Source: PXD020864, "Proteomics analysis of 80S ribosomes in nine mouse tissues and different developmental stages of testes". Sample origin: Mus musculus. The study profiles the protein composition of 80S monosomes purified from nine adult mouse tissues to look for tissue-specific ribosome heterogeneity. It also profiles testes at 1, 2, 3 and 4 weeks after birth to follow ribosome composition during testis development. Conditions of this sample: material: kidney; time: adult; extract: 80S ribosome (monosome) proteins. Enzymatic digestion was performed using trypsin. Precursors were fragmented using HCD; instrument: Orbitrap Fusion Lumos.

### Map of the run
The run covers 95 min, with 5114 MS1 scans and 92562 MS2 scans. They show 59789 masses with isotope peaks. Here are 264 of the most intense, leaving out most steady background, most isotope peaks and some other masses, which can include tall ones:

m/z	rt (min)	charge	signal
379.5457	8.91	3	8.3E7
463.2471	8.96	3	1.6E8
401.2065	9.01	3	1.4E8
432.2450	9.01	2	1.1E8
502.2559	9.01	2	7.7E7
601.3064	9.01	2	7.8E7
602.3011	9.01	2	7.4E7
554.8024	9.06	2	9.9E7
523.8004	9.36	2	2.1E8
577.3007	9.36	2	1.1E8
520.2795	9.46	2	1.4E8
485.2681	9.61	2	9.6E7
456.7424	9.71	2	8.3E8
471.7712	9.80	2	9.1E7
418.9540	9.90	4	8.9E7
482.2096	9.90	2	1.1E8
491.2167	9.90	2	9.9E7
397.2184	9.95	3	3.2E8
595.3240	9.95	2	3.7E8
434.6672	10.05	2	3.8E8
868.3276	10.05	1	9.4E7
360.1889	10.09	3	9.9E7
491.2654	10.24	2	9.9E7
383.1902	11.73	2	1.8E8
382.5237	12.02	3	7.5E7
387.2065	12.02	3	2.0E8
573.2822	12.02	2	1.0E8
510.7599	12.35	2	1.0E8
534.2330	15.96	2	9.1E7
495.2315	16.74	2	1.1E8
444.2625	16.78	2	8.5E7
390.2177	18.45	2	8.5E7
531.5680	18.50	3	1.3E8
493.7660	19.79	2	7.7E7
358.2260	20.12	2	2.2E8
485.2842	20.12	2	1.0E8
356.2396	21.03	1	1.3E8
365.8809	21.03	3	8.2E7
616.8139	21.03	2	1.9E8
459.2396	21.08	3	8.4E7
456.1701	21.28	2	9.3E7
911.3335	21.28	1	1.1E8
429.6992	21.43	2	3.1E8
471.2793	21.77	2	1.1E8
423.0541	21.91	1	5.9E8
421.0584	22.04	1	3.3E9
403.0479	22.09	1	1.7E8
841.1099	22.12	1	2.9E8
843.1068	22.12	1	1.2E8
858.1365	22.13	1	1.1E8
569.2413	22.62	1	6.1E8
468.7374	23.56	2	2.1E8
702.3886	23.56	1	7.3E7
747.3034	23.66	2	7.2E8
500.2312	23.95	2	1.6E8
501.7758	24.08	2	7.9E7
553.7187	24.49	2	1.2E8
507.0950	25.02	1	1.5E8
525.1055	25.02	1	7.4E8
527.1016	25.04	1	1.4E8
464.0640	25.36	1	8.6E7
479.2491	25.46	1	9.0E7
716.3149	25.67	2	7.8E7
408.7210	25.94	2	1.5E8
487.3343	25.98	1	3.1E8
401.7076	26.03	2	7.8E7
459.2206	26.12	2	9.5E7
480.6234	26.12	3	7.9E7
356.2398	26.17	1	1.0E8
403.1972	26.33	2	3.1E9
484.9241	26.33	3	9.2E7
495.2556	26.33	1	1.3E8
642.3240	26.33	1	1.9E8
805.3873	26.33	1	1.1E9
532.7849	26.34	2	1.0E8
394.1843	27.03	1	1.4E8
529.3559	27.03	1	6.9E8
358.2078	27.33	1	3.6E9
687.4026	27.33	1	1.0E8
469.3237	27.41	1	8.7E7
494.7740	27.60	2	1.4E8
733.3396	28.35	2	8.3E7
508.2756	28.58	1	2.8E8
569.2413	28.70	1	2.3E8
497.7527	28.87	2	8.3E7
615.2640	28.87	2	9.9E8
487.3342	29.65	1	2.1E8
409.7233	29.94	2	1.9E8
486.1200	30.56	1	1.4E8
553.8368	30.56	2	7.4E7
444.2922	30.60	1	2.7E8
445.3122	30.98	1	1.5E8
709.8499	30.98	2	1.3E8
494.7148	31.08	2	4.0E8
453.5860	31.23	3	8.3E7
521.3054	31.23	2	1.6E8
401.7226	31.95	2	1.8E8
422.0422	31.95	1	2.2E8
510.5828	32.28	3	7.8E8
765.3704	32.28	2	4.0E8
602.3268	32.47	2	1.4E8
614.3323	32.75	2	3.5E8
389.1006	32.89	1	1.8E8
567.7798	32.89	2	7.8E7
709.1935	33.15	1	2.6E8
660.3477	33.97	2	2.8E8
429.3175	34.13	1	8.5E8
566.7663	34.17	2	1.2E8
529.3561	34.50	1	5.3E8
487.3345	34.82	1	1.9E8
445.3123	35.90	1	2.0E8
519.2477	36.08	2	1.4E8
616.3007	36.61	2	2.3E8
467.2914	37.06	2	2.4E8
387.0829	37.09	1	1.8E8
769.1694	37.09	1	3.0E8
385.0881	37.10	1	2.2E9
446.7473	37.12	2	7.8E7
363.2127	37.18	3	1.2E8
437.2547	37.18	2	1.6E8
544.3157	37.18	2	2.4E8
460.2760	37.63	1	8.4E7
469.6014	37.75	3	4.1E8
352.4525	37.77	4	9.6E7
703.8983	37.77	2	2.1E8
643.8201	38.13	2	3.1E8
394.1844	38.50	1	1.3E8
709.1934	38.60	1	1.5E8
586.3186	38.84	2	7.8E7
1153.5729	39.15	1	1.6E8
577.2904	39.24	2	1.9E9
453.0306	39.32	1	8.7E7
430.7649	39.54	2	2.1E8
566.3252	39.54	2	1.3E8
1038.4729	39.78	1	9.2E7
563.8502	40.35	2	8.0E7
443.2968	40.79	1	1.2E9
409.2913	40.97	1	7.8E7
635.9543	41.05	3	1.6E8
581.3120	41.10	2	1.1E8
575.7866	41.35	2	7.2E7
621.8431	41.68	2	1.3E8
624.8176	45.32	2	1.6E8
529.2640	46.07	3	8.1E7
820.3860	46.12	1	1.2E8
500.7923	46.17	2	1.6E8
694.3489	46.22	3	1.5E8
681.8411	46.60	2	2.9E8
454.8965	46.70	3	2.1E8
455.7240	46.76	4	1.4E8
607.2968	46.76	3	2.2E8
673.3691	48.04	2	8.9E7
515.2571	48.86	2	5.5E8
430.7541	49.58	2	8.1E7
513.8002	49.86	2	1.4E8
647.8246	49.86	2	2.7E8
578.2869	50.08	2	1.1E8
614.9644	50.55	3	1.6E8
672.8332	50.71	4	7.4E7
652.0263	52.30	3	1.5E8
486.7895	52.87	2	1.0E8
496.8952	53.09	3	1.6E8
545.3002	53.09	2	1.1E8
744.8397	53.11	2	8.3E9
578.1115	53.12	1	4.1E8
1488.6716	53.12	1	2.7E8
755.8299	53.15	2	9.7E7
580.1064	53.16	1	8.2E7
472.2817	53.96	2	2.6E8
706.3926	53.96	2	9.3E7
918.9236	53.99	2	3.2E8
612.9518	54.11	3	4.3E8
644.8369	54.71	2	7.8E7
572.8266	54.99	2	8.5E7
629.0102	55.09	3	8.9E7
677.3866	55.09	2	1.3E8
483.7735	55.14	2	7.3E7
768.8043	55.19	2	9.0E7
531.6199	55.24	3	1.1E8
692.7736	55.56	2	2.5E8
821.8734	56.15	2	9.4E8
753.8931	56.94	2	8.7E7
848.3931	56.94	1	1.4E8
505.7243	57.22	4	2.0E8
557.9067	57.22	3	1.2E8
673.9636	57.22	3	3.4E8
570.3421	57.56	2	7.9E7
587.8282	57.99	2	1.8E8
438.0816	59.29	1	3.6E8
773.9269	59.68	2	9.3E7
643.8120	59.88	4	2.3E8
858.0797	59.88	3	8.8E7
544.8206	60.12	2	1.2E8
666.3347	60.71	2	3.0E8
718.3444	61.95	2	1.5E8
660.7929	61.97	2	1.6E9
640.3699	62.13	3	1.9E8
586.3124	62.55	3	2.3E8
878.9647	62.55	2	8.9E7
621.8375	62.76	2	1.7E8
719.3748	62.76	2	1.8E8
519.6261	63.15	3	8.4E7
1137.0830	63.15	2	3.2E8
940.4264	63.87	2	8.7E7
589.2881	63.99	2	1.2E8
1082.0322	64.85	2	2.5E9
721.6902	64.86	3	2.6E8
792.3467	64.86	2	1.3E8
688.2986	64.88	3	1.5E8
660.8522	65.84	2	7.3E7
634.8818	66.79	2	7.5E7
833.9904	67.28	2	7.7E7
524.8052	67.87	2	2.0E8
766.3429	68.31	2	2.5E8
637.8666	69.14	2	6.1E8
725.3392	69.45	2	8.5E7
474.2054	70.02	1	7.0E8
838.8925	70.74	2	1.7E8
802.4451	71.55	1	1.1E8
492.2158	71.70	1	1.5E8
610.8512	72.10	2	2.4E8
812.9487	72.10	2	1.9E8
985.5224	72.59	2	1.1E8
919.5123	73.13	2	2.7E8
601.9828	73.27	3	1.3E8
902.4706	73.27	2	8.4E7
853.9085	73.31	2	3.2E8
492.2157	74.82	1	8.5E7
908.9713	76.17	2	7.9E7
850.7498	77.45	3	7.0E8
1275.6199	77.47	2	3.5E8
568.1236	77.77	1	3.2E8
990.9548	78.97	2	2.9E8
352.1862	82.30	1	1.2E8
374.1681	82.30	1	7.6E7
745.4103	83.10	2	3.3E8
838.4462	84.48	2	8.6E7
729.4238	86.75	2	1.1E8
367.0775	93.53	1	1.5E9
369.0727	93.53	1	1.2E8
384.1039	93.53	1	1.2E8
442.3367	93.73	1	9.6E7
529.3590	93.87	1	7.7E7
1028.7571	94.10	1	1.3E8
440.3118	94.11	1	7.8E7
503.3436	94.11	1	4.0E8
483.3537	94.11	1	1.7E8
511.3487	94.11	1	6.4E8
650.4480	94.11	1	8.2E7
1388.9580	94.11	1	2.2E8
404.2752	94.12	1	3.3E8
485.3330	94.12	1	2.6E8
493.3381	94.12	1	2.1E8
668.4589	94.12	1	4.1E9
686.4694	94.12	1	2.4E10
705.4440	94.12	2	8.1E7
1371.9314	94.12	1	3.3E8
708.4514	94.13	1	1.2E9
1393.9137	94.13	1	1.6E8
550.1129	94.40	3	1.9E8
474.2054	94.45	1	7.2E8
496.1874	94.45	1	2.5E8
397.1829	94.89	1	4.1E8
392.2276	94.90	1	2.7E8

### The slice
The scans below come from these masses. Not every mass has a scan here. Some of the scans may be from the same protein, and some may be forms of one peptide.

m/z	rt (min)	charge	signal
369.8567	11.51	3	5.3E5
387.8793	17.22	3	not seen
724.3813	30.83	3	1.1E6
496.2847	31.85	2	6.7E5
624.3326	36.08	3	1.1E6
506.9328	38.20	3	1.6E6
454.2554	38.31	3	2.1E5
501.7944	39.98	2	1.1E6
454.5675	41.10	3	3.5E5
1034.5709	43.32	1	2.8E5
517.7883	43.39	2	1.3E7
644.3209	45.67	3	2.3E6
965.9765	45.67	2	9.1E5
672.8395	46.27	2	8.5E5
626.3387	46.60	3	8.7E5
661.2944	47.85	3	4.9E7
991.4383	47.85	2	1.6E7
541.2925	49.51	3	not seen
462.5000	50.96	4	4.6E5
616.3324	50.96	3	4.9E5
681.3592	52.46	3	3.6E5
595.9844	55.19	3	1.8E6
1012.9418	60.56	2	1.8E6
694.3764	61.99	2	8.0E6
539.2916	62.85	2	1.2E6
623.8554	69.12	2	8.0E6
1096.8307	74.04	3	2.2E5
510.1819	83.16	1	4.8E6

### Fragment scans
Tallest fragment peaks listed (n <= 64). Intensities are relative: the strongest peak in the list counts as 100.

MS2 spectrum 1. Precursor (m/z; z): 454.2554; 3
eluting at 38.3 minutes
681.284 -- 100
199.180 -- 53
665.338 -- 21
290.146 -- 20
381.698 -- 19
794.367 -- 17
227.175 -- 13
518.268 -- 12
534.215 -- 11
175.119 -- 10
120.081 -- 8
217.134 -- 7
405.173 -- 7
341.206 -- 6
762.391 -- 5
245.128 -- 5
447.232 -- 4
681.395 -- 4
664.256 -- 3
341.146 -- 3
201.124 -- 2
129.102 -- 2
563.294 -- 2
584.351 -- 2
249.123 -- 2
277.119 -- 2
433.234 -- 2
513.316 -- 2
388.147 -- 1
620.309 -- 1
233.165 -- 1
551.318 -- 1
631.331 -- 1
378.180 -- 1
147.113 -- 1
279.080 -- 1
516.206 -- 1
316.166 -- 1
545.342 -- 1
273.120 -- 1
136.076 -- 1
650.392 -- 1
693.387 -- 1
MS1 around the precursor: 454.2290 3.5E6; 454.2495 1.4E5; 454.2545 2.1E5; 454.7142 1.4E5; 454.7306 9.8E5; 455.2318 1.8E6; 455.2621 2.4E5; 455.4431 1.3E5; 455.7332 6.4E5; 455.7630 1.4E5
Peptide call: LSKVELAEIC[+57.0215]AK (prob. 0.90)
Fragment matches: {"y1 +K": 147.11, "y3 +C[+57.0215]A": 378.18, "y5 +EI": 620.31, "b2 +LS": 201.12, "y1-H2O": 129.10, "b10-H2O++": 563.29}
Likely interfering peptide: FPFAANSR [z=2] - y1 175.12, b2 245.13, y4 447.23, y5 518.27, y6 665.34, y7 762.39

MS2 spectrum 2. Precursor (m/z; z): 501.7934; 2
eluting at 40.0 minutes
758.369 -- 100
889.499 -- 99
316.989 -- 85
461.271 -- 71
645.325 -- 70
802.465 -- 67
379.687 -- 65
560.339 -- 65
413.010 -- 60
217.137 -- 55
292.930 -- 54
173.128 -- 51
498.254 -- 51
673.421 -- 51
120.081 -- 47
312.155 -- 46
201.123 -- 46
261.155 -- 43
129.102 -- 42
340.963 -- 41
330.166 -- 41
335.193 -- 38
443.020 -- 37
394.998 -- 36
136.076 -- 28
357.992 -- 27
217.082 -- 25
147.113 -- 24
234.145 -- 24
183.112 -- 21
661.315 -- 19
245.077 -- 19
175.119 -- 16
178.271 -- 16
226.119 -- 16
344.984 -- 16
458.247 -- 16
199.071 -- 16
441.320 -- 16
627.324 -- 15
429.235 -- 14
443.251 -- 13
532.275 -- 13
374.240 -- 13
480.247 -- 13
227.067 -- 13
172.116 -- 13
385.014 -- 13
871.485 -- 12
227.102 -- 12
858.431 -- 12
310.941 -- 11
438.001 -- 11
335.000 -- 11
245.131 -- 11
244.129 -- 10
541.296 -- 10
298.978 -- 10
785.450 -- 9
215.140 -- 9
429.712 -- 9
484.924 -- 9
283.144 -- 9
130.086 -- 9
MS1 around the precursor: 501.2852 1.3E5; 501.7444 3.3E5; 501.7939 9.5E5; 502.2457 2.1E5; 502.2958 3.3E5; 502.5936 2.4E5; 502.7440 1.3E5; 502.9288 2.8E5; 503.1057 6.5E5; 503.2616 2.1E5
Peptide call: LSELVSINK (prob. 0.99)
Fragment matches: {"y1 +K": 147.11, "y2 +N": 261.16, "y3 +I": 374.24, "y4 +S": 461.27, "y5 +V": 560.34, "y6 +L": 673.42, "y7 +E": 802.47, "y8 +S": 889.50, "b2 +LS": 201.12, "b3 +E": 330.17, "b4 +L": 443.25, "y1-H2O": 129.10, "y1-NH3": 130.09, "y2-NH3": 244.13, "y8-H2O": 871.49, "b2-H2O": 183.11, "b3-H2O": 312.16, "a2": 173.13, "internal SELV": 429.24}

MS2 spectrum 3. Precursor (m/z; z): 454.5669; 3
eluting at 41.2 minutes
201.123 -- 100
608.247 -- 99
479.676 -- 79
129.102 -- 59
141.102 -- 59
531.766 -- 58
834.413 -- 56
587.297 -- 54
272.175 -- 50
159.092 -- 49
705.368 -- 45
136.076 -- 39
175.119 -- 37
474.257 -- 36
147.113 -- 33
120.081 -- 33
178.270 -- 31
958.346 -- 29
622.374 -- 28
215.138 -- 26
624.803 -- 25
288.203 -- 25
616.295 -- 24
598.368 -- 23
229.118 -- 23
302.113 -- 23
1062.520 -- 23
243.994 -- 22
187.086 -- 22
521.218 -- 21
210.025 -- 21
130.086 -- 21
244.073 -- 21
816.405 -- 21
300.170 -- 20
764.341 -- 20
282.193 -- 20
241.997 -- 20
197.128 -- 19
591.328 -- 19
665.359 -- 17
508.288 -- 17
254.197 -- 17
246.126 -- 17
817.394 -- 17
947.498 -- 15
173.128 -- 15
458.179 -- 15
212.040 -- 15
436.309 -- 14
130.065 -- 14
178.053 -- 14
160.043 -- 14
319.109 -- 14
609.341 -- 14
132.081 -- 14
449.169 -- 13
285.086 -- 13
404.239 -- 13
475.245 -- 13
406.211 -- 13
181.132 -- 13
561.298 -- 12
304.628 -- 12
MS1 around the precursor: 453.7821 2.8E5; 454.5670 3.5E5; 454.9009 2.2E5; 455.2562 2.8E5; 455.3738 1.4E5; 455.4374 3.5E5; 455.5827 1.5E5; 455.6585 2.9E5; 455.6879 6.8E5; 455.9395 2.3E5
Peptide call: LWDLENGKQMK (prob. 0.99)
Fragment matches: {"y1 +K": 147.11, "y3 +QM": 406.21, "y5 +GK": 591.33, "y6 +N": 705.37, "y7 +E": 834.41, "y8 +L": 947.50, "y8++": 474.26, "y9 +D": 1062.52, "y9++": 531.77, "y10++ +W": 624.80, "b2 +LW": 300.17, "y1-H2O": 129.10, "y1-NH3": 130.09, "y7-H2O": 816.41, "y7-NH3": 817.39, "y10-NH3++": 616.30, "a2": 272.18, "Imm-W": 159.09}

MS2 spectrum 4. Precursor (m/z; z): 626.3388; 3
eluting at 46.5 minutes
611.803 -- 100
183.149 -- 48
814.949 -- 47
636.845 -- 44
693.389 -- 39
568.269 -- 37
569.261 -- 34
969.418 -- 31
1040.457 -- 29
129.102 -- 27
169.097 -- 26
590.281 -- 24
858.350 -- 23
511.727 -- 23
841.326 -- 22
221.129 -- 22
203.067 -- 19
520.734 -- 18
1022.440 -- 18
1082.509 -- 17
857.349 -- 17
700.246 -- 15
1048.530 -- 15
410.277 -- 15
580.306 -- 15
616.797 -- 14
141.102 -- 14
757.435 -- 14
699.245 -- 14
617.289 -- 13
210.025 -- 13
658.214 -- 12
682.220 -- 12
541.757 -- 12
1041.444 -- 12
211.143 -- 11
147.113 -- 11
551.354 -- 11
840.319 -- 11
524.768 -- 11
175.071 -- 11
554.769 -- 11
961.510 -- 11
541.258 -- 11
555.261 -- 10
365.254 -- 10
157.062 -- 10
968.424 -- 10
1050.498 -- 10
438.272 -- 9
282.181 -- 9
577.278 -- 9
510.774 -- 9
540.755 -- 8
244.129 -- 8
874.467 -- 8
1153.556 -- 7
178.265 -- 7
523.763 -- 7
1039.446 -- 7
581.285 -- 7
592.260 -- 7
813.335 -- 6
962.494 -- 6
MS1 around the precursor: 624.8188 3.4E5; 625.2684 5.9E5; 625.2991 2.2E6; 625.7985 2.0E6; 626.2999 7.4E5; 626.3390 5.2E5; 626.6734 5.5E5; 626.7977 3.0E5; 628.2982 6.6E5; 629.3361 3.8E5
Peptide call: TFDKILIANRGEIAC[+57.0215]R (prob. 0.90)
Fragment matches: {"y9++": 523.76, "y10++ +I": 580.31, "y11++ +L": 636.85, "y12++ +I": 693.39, "y13++ +K": 757.44, "y14++ +D": 814.95, "a2": 221.13}

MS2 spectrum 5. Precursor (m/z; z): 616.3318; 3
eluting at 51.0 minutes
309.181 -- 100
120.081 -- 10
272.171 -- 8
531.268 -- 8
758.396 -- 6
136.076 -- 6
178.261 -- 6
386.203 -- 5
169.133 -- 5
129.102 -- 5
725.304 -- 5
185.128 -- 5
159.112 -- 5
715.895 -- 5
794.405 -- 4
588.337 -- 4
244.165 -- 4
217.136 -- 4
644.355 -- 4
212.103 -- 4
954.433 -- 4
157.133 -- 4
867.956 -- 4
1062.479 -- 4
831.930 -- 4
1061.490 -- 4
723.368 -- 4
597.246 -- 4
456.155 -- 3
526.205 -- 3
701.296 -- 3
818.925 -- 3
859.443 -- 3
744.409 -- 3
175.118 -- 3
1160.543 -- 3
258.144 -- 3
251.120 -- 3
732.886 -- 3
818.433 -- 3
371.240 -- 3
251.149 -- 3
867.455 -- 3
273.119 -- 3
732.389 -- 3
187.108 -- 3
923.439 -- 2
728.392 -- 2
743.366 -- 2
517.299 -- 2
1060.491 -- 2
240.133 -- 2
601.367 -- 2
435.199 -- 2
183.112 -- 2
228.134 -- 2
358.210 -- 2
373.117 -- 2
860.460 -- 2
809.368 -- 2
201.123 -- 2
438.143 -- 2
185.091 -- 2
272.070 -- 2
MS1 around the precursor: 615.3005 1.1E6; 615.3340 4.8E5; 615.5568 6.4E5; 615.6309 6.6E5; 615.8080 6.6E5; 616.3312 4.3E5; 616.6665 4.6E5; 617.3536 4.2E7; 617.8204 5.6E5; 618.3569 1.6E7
Peptide call: LAAQLDKALEEFHHPK (prob. 0.90)
Fragment matches: {"y2 +PK": 244.17, "y6": 794.41, "y7 +E": 923.44, "y12++": 732.39, "y14++ +AQ": 831.93, "y15++ +A": 867.46, "b2 +LA": 185.13, "y1-H2O": 129.10, "y12-H2O++": 723.37, "a2": 157.13, "Imm-F": 120.08, "y12++ isotope": 732.89, "y15++ isotope": 867.96}

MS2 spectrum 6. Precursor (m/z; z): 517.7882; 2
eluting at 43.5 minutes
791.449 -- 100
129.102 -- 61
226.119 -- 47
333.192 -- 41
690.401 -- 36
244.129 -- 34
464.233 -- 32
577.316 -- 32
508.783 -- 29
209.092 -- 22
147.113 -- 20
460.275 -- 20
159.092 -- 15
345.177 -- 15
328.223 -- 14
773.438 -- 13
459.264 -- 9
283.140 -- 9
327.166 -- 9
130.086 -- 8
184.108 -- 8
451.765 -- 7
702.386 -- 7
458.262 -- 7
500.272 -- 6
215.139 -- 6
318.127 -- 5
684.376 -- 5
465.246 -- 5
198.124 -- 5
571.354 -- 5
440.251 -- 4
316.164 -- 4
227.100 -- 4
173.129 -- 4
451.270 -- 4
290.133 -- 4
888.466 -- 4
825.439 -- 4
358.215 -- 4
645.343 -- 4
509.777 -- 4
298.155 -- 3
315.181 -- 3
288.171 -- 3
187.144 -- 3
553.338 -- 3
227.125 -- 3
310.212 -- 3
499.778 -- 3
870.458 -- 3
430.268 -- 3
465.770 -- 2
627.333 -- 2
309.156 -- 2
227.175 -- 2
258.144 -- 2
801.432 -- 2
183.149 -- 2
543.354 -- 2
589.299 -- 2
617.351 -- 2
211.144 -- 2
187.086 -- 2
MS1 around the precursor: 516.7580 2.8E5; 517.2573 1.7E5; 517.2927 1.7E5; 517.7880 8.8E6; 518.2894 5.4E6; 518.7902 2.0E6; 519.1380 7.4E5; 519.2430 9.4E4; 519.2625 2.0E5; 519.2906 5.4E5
Peptide call: DKTIIMWK (prob. 0.99)
Fragment matches: {"y1 +K": 147.11, "y2 +W": 333.19, "y3 +M": 464.23, "y4 +I": 577.32, "y5 +I": 690.40, "y6 +T": 791.45, "y7++ +K": 460.28, "b2 +DK": 244.13, "b3 +T": 345.18, "b4 +I": 458.26, "b6 +IM": 702.39, "b7 +W": 888.47, "y1-H2O": 129.10, "y1-NH3": 130.09, "y2-H2O": 315.18, "y2-NH3": 316.16, "y6-H2O": 773.44, "y7-H2O++": 451.27, "y7-NH3++": 451.77, "b2-H2O": 226.12, "b2-NH3": 227.10, "b3-H2O": 327.17, "b4-H2O": 440.25, "b5-H2O": 553.34, "b6-H2O": 684.38, "b7-H2O": 870.46, "a4": 430.27, "precursor-H2O++": 508.78, "internal TI-CO": 187.14, "internal TI": 215.14, "internal II": 227.18, "internal MW-CO": 290.13, "internal TII-H2O": 310.21, "internal MW": 318.13, "internal TII": 328.22, "internal IIM": 358.22, "internal TIIM": 459.26, "Imm-W": 159.09}

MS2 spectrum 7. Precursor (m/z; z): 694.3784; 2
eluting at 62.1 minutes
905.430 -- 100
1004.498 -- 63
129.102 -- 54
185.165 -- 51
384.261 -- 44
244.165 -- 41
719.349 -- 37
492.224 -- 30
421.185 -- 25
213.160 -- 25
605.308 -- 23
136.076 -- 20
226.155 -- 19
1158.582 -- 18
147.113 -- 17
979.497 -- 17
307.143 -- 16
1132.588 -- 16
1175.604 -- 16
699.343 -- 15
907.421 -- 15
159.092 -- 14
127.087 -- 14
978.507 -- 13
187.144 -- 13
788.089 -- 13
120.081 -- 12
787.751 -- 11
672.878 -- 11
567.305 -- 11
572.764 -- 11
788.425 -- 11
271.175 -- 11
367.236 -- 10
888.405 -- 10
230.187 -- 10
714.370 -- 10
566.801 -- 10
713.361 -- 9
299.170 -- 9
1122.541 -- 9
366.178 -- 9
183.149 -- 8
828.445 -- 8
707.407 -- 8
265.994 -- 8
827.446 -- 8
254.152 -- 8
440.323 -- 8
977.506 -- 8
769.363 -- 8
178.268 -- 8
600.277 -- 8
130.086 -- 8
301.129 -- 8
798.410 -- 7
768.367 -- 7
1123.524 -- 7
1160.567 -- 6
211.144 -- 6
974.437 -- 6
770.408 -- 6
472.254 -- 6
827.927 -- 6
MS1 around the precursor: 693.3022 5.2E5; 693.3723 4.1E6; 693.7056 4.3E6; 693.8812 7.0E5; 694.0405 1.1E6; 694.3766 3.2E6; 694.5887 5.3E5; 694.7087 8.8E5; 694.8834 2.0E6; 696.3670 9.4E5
Peptide call: LVK[+43.0058]VWNLANC[+57.0215]K (prob. 0.85)
Fragment matches: {"y1 +K": 147.11, "y2 +C[+57.0215]": 307.14, "y3 +N": 421.19, "y4 +A": 492.22, "y5 +L": 605.31, "y6 +N": 719.35, "y7 +W": 905.43, "y8 +V": 1004.50, "y9 +K[+43.0058]": 1175.60, "b2 +LV": 213.16, "b3 +K[+43.0058]": 384.26, "y1-H2O": 129.10, "y1-NH3": 130.09, "y7-NH3": 888.41, "y9-NH3": 1158.58, "b3-NH3": 367.24, "a2": 185.17, "internal VK[+43.0058]": 271.18, "internal NLA": 299.17, "internal WN": 301.13, "Imm-W": 159.09}

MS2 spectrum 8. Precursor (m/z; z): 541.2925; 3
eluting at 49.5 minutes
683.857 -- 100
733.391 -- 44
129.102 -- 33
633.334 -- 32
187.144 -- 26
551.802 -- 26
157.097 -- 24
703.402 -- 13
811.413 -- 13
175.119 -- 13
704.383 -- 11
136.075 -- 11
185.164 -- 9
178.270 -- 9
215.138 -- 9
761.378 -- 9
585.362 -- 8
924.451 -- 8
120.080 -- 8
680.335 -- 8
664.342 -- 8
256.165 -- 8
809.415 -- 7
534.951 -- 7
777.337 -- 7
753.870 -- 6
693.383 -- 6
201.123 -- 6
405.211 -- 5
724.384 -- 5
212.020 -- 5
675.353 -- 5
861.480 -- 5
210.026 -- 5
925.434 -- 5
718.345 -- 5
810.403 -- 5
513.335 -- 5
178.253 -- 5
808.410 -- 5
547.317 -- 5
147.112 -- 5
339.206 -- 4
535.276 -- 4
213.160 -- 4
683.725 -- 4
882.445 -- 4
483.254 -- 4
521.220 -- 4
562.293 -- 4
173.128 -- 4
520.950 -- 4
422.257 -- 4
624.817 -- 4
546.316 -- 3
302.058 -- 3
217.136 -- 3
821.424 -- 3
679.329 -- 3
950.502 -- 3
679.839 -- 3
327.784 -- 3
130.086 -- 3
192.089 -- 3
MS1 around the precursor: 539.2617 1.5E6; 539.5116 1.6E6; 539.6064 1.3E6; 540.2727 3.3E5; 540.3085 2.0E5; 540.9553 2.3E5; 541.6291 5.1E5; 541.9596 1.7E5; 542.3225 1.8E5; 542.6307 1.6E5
Peptide call: [+43.0058]-LVTYGSDRAEALKR (prob. 0.85)
Fragment matches: {"y1 +R": 175.12, "y7++": 422.26, "y10++ +GSD": 551.80, "y11++ +Y": 633.33, "y12++ +T": 683.86, "y13++ +V": 733.39, "b1 +[+43.0058]-L": 157.10, "b2 +V": 256.17, "b13++": 724.38, "y11-NH3++": 624.82, "b3-H2O": 339.21, "a1": 129.10, "internal VT-CO": 173.13, "internal VT": 201.12, "Imm-Y": 136.08}

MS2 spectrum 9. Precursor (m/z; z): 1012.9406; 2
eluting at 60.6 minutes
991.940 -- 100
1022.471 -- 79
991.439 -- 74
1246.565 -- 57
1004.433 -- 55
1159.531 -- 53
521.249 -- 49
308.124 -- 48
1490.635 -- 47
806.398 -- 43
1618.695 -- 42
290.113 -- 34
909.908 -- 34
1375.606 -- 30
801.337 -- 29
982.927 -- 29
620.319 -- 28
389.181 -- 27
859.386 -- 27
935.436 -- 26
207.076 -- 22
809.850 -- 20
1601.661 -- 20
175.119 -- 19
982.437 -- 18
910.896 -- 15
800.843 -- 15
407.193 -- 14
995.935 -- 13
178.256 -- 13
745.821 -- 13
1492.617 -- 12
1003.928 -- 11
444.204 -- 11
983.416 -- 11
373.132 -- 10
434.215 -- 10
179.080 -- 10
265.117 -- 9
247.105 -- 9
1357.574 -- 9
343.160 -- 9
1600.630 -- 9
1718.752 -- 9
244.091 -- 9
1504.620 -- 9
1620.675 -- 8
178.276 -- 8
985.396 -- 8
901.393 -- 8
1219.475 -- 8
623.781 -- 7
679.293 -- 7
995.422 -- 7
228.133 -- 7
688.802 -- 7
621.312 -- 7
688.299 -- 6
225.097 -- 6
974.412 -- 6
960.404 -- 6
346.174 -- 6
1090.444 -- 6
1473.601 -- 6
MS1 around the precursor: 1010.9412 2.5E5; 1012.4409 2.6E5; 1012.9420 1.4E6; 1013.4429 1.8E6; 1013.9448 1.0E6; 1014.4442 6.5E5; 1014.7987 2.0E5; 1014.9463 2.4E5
Peptide call: [+43.0058]-YTVQDESHSEWVSC[+57.0215]VR (prob. 0.80)
Fragment matches: {"y1 +R": 175.12, "y3 +C[+57.0215]V": 434.22, "y4 +S": 521.25, "y5 +V": 620.32, "y6 +W": 806.40, "y7 +E": 935.44, "y8 +S": 1022.47, "y9 +H": 1159.53, "y10 +S": 1246.57, "y10++": 623.78, "y11 +E": 1375.61, "y12 +D": 1490.64, "y12++": 745.82, "y13 +Q": 1618.70, "y13++": 809.85, "y14++ +V": 859.39, "y15++ +T": 909.91, "b1 +[+43.0058]-Y": 207.08, "b2 +T": 308.12, "b3 +V": 407.19, "b9": 1090.44, "b10 +E": 1219.48, "b12 +WV": 1504.62, "y12-NH3": 1473.60, "y13-NH3": 1601.66, "y13-H2O++": 800.84, "y13-NH3++": 801.34, "y15-NH3++": 901.39, "b2-H2O": 290.11, "b3-H2O": 389.18, "b8-H2O": 985.40, "a1": 179.08, "precursor-H2O++": 1003.93, "precursor-NH3++": 1004.43, "internal SH": 225.10, "internal VQ": 228.13, "internal QD": 244.09, "internal VQD": 343.16}

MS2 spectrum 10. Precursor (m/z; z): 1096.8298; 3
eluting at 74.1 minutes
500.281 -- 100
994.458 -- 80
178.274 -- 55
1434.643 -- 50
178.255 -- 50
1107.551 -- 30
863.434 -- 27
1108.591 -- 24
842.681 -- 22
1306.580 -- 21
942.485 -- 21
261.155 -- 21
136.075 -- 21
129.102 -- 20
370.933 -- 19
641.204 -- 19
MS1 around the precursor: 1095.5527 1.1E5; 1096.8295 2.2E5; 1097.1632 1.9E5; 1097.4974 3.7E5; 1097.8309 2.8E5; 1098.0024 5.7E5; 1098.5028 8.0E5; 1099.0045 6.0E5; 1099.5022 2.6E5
Peptide call: GTKAPLEDYTDDDLSTDSEQIMDFTPAANK (prob. 0.60)
Fragment matches: {"y2 +NK": 261.16, "y5 +PAA": 500.28, "y8 +DFT": 863.43, "y9 +M": 994.46, "y10 +I": 1107.55, "b12": 1306.58, "y1-H2O": 129.10, "y13-NH3": 1434.64, "Imm-Y": 136.08}

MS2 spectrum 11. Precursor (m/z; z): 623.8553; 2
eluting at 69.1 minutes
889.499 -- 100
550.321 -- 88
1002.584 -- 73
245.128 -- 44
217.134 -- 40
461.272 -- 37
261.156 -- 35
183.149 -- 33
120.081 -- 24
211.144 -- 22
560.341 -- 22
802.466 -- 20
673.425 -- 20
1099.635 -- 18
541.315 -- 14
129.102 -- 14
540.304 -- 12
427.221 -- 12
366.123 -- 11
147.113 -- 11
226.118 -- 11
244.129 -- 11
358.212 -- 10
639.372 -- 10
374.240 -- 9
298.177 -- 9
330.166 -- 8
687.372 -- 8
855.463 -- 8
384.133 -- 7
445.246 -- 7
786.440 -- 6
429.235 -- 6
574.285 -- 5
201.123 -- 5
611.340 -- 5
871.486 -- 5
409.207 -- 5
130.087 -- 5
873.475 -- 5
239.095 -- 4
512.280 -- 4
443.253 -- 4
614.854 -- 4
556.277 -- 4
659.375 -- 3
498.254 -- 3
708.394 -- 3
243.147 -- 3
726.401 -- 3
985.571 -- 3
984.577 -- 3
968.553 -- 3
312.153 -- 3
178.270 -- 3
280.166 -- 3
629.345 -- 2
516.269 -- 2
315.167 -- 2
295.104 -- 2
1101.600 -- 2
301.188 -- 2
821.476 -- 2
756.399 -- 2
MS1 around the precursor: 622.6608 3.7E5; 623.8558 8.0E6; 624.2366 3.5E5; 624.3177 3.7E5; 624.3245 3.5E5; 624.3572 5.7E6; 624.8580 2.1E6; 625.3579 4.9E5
Relative to scan 2, this peptide measures about 244.12 Da heavier. Recurring here: scan 2's y1, y2, y3, y4, y5, y6, y7 and y8. Shifted by that mass: scan 2's b2 to 445.25 (b4 here), b3 to 574.29 (b5 here), b4 to 687.37 (b6 here).
Peptide call: FPLSELVSINK (prob. 0.99)
Fragment matches: {"y1 +K": 147.11, "y2 +N": 261.16, "y3 +I": 374.24, "y4 +S": 461.27, "y5 +V": 560.34, "y6 +L": 673.43, "y7 +E": 802.47, "y8 +S": 889.50, "y9 +L": 1002.58, "y10 +P": 1099.64, "y10++": 550.32, "b2 +FP": 245.13, "b3 +L": 358.21, "b4 +S": 445.25, "b5 +E": 574.29, "b6 +L": 687.37, "b7 +V": 786.44, "b8 +S": 873.48, "y1-H2O": 129.10, "y1-NH3": 130.09, "y2-H2O": 243.15, "y2-NH3": 244.13, "y8-H2O": 871.49, "y9-H2O": 984.58, "y10-H2O++": 541.32, "b5-H2O": 556.28, "b8-H2O": 855.46, "b9-H2O": 968.55, "a2": 217.13, "a6": 659.38, "precursor-H2O++": 614.85, "internal PL-CO": 183.15, "internal LS": 201.12, "internal PL": 211.14, "internal PLS-H2O": 280.17, "internal PLS": 298.18, "internal LSE-H2O": 312.15, "internal SIN": 315.17, "internal LSE": 330.17, "internal PLSE": 427.22, "internal SELV": 429.24, "internal LSEL": 443.25, "internal PLSEL": 540.30, "internal PLSELV": 639.37, "Imm-F": 120.08}

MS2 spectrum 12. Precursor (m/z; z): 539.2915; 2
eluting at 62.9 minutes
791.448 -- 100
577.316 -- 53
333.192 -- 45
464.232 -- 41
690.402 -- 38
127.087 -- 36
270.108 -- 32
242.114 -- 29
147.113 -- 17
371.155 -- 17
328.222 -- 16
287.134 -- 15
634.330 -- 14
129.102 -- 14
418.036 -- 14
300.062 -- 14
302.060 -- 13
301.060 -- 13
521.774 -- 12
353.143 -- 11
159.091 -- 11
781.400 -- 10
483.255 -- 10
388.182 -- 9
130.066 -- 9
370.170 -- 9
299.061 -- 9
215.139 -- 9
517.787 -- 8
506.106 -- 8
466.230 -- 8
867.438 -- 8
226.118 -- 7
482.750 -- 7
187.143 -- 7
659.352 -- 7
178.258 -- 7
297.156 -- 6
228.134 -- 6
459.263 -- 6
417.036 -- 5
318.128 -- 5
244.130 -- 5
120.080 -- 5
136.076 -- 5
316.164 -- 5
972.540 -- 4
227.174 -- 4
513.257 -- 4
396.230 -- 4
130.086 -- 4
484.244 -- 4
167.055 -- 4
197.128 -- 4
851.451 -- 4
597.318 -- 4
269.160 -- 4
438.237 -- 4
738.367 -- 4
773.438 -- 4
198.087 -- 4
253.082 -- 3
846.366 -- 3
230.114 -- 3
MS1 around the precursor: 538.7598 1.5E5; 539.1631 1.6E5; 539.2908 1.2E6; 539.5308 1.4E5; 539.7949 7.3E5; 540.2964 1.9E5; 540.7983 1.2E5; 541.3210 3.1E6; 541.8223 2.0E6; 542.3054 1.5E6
Against scan 6, this peptide measures about 43.01 Da heavier. Shared peaks include scan 6's y1, y2, y3, y4, y5 and y6. Shifted by that mass: that scan's b2 to 287.13, b3 to 388.18.
Peptide call: DK[+43.0058]TIIMWK (prob. 0.85)
Fragment matches: {"y1 +K": 147.11, "y2 +W": 333.19, "y3 +M": 464.23, "y4 +I": 577.32, "y5 +I": 690.40, "y6 +T": 791.45, "y6++": 396.23, "b2 +DK[+43.0058]": 287.13, "b3 +T": 388.18, "y1-H2O": 129.10, "y1-NH3": 130.09, "y2-NH3": 316.16, "y6-H2O": 773.44, "b2-NH3": 270.11, "b3-H2O": 370.17, "b3-NH3": 371.16, "b4-H2O": 483.26, "b4-NH3": 484.24, "b5-NH3": 597.32, "internal TI-CO": 187.14, "internal TI-H2O": 197.13, "internal TI": 215.14, "internal II": 227.17, "internal MW": 318.13, "internal TII": 328.22, "internal TIIM": 459.26, "Imm-W": 159.09}

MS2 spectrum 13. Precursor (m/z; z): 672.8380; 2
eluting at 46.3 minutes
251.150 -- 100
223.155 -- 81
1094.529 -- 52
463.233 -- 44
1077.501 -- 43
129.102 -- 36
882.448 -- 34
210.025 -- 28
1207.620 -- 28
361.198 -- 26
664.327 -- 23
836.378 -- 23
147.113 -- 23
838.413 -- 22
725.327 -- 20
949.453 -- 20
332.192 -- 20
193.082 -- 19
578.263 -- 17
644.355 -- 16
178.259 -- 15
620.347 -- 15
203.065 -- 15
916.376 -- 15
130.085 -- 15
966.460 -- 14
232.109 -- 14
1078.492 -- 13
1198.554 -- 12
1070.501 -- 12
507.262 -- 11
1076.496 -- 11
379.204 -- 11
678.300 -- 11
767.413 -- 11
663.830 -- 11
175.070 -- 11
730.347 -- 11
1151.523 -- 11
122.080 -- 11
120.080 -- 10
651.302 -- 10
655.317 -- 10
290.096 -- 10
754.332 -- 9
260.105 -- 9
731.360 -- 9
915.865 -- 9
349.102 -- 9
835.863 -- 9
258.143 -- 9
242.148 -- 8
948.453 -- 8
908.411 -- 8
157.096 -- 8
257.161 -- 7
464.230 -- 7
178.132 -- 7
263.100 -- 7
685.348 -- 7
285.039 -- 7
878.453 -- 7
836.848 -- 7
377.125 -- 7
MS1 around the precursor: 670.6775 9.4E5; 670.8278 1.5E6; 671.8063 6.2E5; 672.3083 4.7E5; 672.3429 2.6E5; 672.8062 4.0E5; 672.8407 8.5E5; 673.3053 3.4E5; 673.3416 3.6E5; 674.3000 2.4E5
Peptide call: HLQQLFDMGQK (prob. 0.99)
Fragment matches: {"y1 +K": 147.11, "y3 +GQ": 332.19, "y4 +M": 463.23, "y5 +D": 578.26, "y6 +F": 725.33, "y7 +L": 838.41, "y8 +Q": 966.46, "y9 +Q": 1094.53, "y10 +L": 1207.62, "b2 +HL": 251.15, "b3 +Q": 379.20, "b4 +Q": 507.26, "b5 +L": 620.35, "b6 +F": 767.41, "b7 +D": 882.45, "b9 +MG": 1070.50, "b10 +Q": 1198.55, "y1-H2O": 129.10, "y1-NH3": 130.09, "y2-H2O": 257.16, "y2-NH3": 258.14, "y8-H2O": 948.45, "y8-NH3": 949.45, "y9-NH3": 1077.50, "b3-H2O": 361.20, "a2": 223.16, "precursor-H2O++": 663.83, "precursor-NH3++": 664.33, "internal LQ": 242.15, "internal FD": 263.10, "Imm-F": 120.08}

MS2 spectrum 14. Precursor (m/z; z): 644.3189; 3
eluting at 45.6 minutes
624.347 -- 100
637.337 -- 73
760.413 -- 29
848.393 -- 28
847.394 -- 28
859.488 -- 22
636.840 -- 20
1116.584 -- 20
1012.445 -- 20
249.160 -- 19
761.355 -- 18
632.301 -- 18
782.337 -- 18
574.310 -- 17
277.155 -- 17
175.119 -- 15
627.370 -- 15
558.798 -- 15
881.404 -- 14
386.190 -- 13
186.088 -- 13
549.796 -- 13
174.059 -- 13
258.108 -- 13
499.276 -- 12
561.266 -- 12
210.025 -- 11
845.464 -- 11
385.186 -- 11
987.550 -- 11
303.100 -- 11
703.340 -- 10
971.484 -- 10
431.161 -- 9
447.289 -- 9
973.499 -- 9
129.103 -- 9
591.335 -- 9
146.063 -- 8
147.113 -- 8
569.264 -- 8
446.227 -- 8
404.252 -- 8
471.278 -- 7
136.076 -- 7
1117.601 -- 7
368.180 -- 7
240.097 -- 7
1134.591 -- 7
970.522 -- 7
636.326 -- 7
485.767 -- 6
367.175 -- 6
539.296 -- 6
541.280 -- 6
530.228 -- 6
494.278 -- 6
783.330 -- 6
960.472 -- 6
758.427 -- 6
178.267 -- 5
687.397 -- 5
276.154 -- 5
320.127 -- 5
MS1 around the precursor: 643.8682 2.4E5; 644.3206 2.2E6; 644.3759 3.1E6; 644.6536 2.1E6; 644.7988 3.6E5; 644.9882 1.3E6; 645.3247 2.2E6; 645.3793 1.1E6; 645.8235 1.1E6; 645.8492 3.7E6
Peptide call: ANLEKAQSELSGAADEAAR (prob. 0.90)
Fragment matches: {"y1 +R": 175.12, "y5": 561.27, "y6 +A": 632.30, "y7 +A": 703.34, "y9 +SG": 847.39, "y10 +L": 960.47, "b2 +AN": 186.09, "b9": 971.48, "y9 isotope": 848.39}

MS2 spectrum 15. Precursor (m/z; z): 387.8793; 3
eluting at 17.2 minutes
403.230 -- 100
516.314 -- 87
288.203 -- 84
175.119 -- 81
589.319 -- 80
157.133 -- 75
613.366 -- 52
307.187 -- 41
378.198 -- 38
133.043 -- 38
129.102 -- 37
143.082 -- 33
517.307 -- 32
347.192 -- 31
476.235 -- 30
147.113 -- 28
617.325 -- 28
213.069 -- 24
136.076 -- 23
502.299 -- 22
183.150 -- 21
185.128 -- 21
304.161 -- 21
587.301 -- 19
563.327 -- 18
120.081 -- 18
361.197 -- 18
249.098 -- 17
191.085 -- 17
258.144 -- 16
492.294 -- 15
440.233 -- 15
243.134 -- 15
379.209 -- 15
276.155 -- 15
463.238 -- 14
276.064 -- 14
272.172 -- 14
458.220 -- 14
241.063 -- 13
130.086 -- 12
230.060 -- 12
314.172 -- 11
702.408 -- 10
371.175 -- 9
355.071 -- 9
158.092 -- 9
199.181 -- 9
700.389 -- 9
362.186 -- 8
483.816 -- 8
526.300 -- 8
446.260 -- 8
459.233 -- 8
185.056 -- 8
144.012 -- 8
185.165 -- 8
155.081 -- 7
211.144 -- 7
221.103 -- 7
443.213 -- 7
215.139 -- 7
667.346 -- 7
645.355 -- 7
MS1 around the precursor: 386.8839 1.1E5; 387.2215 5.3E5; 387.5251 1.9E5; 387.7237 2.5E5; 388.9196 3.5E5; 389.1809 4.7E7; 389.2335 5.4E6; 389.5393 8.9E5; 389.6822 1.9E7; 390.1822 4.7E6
Peptide call: QHLPVFQHR (prob. 0.90)
Fragment matches: {"y1 +R": 175.12, "y3 +QH": 440.23, "y4 +F": 587.30, "b3 +QHL": 379.21, "y1-NH3": 158.09, "b2-NH3": 249.10, "b3-H2O": 361.20, "b3-NH3": 362.19, "b4-NH3": 459.23, "Imm-F": 120.08}

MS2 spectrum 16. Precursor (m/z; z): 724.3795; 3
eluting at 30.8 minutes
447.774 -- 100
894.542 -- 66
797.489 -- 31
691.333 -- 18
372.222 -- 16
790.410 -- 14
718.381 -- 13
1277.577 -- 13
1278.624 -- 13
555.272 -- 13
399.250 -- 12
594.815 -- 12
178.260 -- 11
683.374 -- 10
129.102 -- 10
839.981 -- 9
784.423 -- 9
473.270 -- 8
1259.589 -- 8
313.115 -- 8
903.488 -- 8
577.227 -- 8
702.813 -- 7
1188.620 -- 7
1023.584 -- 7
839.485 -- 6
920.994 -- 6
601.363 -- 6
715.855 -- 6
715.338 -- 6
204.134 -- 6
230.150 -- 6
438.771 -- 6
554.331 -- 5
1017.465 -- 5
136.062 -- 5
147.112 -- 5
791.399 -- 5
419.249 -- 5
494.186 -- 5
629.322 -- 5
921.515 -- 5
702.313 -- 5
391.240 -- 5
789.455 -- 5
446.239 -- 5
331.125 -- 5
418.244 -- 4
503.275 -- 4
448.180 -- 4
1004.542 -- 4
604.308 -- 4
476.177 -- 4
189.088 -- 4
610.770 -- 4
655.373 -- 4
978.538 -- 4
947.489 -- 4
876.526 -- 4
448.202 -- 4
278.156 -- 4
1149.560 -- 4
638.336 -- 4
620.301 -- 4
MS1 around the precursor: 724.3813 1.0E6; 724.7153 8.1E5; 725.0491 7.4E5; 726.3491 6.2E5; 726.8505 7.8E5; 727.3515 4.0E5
Peptide call: ESNYTKPGGTLEPPVKTPAGK (prob. 0.99)
Fragment matches: {"y1 +K": 147.11, "y2 +G": 204.13, "y4 +PA": 372.22, "y5 +T": 473.27, "y6 +K": 601.36, "y8 +PV": 797.49, "y8++": 399.25, "y9 +P": 894.54, "y9++": 447.77, "y10 +E": 1023.58, "y17++": 839.49, "b3 +ESN": 331.13, "b4 +Y": 494.19, "y1-H2O": 129.10, "y9-H2O": 876.53, "y9-H2O++": 438.77, "b3-H2O": 313.12, "b4-H2O": 476.18, "b5-H2O": 577.23, "b10-H2O": 1017.47, "b12-H2O": 1259.59, "a2": 189.09, "precursor-H2O+++": 718.38, "internal TK": 230.15, "y17++ isotope": 839.98}

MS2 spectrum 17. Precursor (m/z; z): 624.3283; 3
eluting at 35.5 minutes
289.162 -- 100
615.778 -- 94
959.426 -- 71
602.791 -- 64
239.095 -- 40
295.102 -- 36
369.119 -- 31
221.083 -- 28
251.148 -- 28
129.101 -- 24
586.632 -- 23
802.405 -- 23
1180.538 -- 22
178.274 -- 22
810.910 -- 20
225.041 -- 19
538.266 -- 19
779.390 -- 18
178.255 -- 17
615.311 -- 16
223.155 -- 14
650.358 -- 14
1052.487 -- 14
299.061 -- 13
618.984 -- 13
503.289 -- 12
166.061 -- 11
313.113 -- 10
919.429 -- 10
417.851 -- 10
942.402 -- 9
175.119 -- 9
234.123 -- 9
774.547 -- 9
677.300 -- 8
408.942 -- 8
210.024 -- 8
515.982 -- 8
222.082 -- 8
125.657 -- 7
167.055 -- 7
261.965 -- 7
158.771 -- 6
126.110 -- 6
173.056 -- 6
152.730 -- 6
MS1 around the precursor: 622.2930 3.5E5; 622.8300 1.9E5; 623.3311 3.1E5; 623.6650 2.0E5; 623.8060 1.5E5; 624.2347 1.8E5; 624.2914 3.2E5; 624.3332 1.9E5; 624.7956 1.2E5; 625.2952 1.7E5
Peptide call: LHQALKGAGTDEFTLNR (prob. 0.99)
Fragment matches: {"y1 +R": 175.12, "y2 +N": 289.16, "y4 +TL": 503.29, "y5 +F": 650.36, "y6 +E": 779.39, "y9 +GTD": 1052.49, "y11 +GA": 1180.54, "y15++": 810.91, "y16+++ +H": 586.63, "b2 +LH": 251.15, "y15-NH3++": 802.41, "b11-NH3++": 538.27, "b12-NH3++": 602.79, "a2": 223.16}

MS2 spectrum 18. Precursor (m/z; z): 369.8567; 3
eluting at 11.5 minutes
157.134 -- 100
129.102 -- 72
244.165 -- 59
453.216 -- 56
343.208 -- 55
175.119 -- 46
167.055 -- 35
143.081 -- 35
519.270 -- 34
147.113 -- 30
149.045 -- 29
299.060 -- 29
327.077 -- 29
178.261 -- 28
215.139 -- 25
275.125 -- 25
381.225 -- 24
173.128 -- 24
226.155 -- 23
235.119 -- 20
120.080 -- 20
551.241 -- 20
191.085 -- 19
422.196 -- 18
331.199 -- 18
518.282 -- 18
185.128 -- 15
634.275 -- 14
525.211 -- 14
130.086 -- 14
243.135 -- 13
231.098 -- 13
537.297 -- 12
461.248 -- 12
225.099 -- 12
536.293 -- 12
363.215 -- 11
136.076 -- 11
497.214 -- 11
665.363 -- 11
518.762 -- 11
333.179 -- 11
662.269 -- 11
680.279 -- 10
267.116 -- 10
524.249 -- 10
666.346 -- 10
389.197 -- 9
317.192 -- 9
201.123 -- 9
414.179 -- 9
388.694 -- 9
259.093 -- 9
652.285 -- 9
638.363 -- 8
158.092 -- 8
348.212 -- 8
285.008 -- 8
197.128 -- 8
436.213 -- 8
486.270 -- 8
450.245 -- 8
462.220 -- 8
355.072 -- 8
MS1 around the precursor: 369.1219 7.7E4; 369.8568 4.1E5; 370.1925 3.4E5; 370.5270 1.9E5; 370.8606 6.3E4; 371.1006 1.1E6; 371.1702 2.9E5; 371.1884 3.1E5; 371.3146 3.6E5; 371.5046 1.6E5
Peptide call: ALEEFHHPK (prob. 0.99)
Fragment matches: {"y1 +K": 147.11, "y2 +P": 244.17, "y3 +H": 381.23, "y4 +H": 518.28, "y5++ +F": 333.18, "y7++ +EE": 462.22, "y8++ +L": 518.76, "b2 +AL": 185.13, "y1-H2O": 129.10, "y1-NH3": 130.09, "y2-H2O": 226.16, "y3-H2O": 363.22, "y6-H2O++": 388.69, "y7-H2O++": 453.22, "a2": 157.13, "internal EFH": 414.18, "internal FHH": 422.20, "Imm-F": 120.08}

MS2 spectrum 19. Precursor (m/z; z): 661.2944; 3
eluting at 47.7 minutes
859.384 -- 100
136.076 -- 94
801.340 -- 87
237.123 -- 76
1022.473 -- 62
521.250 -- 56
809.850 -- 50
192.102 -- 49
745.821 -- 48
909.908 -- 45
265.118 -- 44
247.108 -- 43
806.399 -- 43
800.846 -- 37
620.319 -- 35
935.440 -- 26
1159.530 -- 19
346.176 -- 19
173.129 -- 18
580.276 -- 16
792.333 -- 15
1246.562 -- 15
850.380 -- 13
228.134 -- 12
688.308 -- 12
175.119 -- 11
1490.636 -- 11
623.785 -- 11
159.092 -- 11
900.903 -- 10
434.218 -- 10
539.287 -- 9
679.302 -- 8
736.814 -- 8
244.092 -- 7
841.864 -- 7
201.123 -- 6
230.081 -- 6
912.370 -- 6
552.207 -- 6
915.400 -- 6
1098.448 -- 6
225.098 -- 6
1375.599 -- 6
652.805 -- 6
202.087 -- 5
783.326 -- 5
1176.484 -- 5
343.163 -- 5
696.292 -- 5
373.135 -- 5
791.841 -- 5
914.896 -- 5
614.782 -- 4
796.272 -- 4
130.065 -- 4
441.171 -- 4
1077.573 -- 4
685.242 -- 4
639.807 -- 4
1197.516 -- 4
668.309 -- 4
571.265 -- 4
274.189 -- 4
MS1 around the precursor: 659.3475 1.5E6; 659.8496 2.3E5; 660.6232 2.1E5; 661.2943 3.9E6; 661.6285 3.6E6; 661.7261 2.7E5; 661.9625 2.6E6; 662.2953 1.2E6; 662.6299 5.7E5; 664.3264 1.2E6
Peptide call: YTVQDESHSEWVSC[+57.0215]VR (prob. 0.99)
Fragment matches: {"y1 +R": 175.12, "y2 +V": 274.19, "y3 +C[+57.0215]": 434.22, "y4 +S": 521.25, "y5 +V": 620.32, "y6 +W": 806.40, "y7 +E": 935.44, "y8 +S": 1022.47, "y9 +H": 1159.53, "y9++": 580.28, "y10 +S": 1246.56, "y10++": 623.79, "y11 +E": 1375.60, "y11++": 688.31, "y12 +D": 1490.64, "y12++": 745.82, "y13++ +Q": 809.85, "y14++ +V": 859.38, "y15++ +T": 909.91, "b2 +YT": 265.12, "b10": 1176.48, "y9-H2O++": 571.27, "y10-H2O++": 614.78, "y11-H2O++": 679.30, "y12-H2O++": 736.81, "y13-H2O++": 800.85, "y13-NH3++": 801.34, "y14-H2O++": 850.38, "y15-H2O++": 900.90, "b2-H2O": 247.11, "b3-H2O": 346.18, "a2": 237.12, "internal TV-CO": 173.13, "internal TV": 201.12, "internal SH": 225.10, "internal VQ": 228.13, "internal QD": 244.09, "internal VQD": 343.16, "internal QDE": 373.14, "internal ESHS": 441.17, "Imm-Y": 136.08, "Imm-W": 159.09}

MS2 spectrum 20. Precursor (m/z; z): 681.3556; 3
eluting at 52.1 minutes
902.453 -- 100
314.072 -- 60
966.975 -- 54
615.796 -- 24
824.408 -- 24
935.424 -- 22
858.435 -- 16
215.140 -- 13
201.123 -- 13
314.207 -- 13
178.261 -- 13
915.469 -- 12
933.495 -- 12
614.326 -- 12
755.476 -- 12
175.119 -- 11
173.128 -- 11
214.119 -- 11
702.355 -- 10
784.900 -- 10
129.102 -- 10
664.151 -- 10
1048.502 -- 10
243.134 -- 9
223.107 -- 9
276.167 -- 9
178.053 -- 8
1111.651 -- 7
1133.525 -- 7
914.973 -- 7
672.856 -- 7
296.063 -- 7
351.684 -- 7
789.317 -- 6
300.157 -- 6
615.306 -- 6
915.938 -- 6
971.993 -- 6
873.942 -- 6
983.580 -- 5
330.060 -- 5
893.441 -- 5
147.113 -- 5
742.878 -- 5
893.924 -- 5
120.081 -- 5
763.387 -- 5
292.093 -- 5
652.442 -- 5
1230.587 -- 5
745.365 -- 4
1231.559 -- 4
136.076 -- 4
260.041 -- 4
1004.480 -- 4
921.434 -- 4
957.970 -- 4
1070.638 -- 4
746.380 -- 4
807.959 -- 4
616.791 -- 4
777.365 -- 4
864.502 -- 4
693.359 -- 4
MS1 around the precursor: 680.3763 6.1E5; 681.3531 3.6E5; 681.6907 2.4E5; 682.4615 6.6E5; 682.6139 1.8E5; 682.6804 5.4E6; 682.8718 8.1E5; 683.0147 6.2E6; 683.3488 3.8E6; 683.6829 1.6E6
Peptide call: VNIFGVESGKKEYSLDTR (prob. 0.75)
Fragment matches: {"y1 +R": 175.12, "y2 +T": 276.17, "y14++": 784.90, "y15++ +F": 858.44, "y16++ +I": 914.97, "y17++ +N": 971.99, "b2 +VN": 214.12, "Imm-F": 120.08, "Imm-Y": 136.08, "y16++ isotope": 915.47}

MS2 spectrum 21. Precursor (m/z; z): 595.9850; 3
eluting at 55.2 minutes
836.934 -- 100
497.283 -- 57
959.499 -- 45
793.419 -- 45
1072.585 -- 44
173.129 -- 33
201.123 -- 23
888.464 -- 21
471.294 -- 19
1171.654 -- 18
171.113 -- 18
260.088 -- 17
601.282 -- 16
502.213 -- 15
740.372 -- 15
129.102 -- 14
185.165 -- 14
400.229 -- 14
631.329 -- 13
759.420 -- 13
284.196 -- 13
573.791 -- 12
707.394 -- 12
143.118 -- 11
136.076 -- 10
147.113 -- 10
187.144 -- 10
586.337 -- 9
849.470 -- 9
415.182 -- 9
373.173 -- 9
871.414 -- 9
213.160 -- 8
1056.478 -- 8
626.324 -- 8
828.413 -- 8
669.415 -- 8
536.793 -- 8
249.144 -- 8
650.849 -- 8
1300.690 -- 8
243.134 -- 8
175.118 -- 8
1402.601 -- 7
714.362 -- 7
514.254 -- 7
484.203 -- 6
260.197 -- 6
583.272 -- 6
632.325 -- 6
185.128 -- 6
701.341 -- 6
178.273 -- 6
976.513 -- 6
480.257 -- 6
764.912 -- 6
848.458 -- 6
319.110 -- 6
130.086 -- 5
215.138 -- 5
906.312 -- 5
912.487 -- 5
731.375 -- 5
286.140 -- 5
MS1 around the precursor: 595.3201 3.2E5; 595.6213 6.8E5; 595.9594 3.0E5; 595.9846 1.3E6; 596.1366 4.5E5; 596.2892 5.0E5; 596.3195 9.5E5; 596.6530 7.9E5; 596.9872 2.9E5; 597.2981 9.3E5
Peptide call: ISGDLEVLAEKC[+57.0215]PNLK (prob. 0.99)
Fragment matches: {"y1 +K": 147.11, "y2 +L": 260.20, "y4 +PN": 471.29, "y5 +C[+57.0215]": 631.33, "y6 +K": 759.42, "y7 +E": 888.46, "y8 +A": 959.50, "y8++": 480.26, "y9 +L": 1072.59, "y9++": 536.79, "y10 +V": 1171.65, "y10++": 586.34, "y11 +E": 1300.69, "y11++": 650.85, "y12++ +L": 707.39, "y13++ +D": 764.91, "y14++ +G": 793.42, "y15++ +S": 836.93, "b2 +IS": 201.12, "b4 +GD": 373.17, "b7 +LEV": 714.36, "y1-H2O": 129.10, "y1-NH3": 130.09, "y15-NH3++": 828.41, "a2": 173.13, "internal LA": 185.13, "internal VL-CO": 185.17, "internal VL": 213.16, "internal LE-CO": 215.14, "internal LE": 243.13, "internal SGD": 260.09, "internal VLA": 284.20, "internal GDL": 286.14, "internal GDLE": 415.18}

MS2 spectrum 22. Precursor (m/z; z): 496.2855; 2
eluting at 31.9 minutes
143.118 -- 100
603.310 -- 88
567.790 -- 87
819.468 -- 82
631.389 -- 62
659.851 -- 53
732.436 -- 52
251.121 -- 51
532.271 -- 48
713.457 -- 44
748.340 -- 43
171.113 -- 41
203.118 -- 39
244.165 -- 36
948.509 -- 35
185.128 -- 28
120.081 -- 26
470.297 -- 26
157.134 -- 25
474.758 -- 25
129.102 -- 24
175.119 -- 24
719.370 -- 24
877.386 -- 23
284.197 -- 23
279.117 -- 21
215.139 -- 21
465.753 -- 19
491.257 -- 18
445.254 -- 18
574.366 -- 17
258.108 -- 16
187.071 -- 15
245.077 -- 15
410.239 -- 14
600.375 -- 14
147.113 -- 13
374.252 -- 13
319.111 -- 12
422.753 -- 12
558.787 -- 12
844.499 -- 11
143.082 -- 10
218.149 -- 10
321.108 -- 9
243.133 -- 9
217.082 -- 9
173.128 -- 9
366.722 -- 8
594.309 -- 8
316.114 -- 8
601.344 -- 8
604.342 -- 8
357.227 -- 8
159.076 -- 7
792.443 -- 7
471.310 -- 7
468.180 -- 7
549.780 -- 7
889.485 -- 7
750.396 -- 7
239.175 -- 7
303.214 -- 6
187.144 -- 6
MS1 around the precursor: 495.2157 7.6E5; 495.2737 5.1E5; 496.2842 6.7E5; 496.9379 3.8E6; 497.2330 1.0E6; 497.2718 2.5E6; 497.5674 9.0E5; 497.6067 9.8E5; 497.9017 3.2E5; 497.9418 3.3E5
Peptide call: FMLEKVPK (prob. 0.99)
Fragment matches: {"y1 +K": 147.11, "y2 +P": 244.17, "y5 +EKV": 600.38, "y6 +L": 713.46, "y7 +M": 844.50, "y7++": 422.75, "b2 +FM": 279.12, "y1-H2O": 129.10, "a2": 251.12, "Imm-F": 120.08}

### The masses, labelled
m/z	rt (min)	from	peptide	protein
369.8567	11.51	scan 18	ALEEFHHPK	Hykk
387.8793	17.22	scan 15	QHLPVFQHR	Nit1
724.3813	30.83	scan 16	ESNYTKPGGTLEPPVKTPAGK	Nit1
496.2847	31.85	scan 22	FMLEKVPK	Pcca
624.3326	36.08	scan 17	LHQALKGAGTDEFTLNR	Anxa3
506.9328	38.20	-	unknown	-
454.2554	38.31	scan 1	LSKVELAEIC[+57.0215]AK	Galk2
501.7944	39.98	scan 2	LSELVSINK	Kap
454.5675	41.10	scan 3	LWDLENGKQMK	Skic8
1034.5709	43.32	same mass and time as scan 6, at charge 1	DKTIIMWK	Rack1
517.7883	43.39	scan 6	DKTIIMWK	Rack1
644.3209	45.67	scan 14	ANLEKAQSELSGAADEAAR	Atp5f1d
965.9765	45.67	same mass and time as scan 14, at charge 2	ANLEKAQSELSGAADEAAR	Atp5f1d
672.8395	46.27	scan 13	HLQQLFDMGQK	Hykk
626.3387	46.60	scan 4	TFDKILIANRGEIAC[+57.0215]R	Pcca
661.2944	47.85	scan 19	YTVQDESHSEWVSC[+57.0215]VR	Rack1
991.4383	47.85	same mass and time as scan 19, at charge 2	YTVQDESHSEWVSC[+57.0215]VR	Rack1
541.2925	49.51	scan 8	[+43.0058]-LVTYGSDRAEALKR	Pcca
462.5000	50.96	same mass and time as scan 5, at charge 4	LAAQLDKALEEFHHPK	Hykk
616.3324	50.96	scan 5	LAAQLDKALEEFHHPK	Hykk
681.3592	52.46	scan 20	VNIFGVESGKKEYSLDTR (uncertain)	Skic8, if the peptide is right
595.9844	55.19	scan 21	ISGDLEVLAEKC[+57.0215]PNLK	Anp32a (or a close relative)
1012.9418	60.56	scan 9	[+43.0058]-YTVQDESHSEWVSC[+57.0215]VR (uncertain)	Rack1, if the peptide is right
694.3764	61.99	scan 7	LVK[+43.0058]VWNLANC[+57.0215]K	Rack1
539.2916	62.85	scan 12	DK[+43.0058]TIIMWK	Rack1
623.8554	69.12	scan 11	FPLSELVSINK	Kap
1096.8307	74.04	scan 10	GTKAPLEDYTDDDLSTDSEQIMDFTPAANK (uncertain)	Kap, if the peptide is right
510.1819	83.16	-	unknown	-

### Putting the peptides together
- Scans 2 and 11: 2 peptides of Kidney androgen-regulated protein (Kap, P61110). These scans cover residues 19-29 of its 121 residues. Scan 10 may belong here too.
- Scans 4, 8 and 22: 3 peptides of Propionyl-CoA carboxylase alpha chain, mitochondrial (Pcca, Q91ZA3). These scans cover residues 58-73, 448-461 and 645-652 of its 724 residues.
- Scans 5, 13 and 18: 3 peptides of Hydroxylysine kinase (Hykk, Q5U5V2). These scans cover residues 153-168 and 347-357 of its 376 residues.
- Scans 6, 7, 12 and 19: 3 peptides of Small ribosomal subunit protein RACK1 (Rack1, P68040). These scans cover residues 37-44, 140-155 and 173-183 of its 317 residues. Scan 9 may belong here too.
- Scans 15 and 16: 2 peptides of Deaminated glutathione amidase (Nit1, Q8VDK1). These scans cover residues 173-193 and 302-310 of its 323 residues.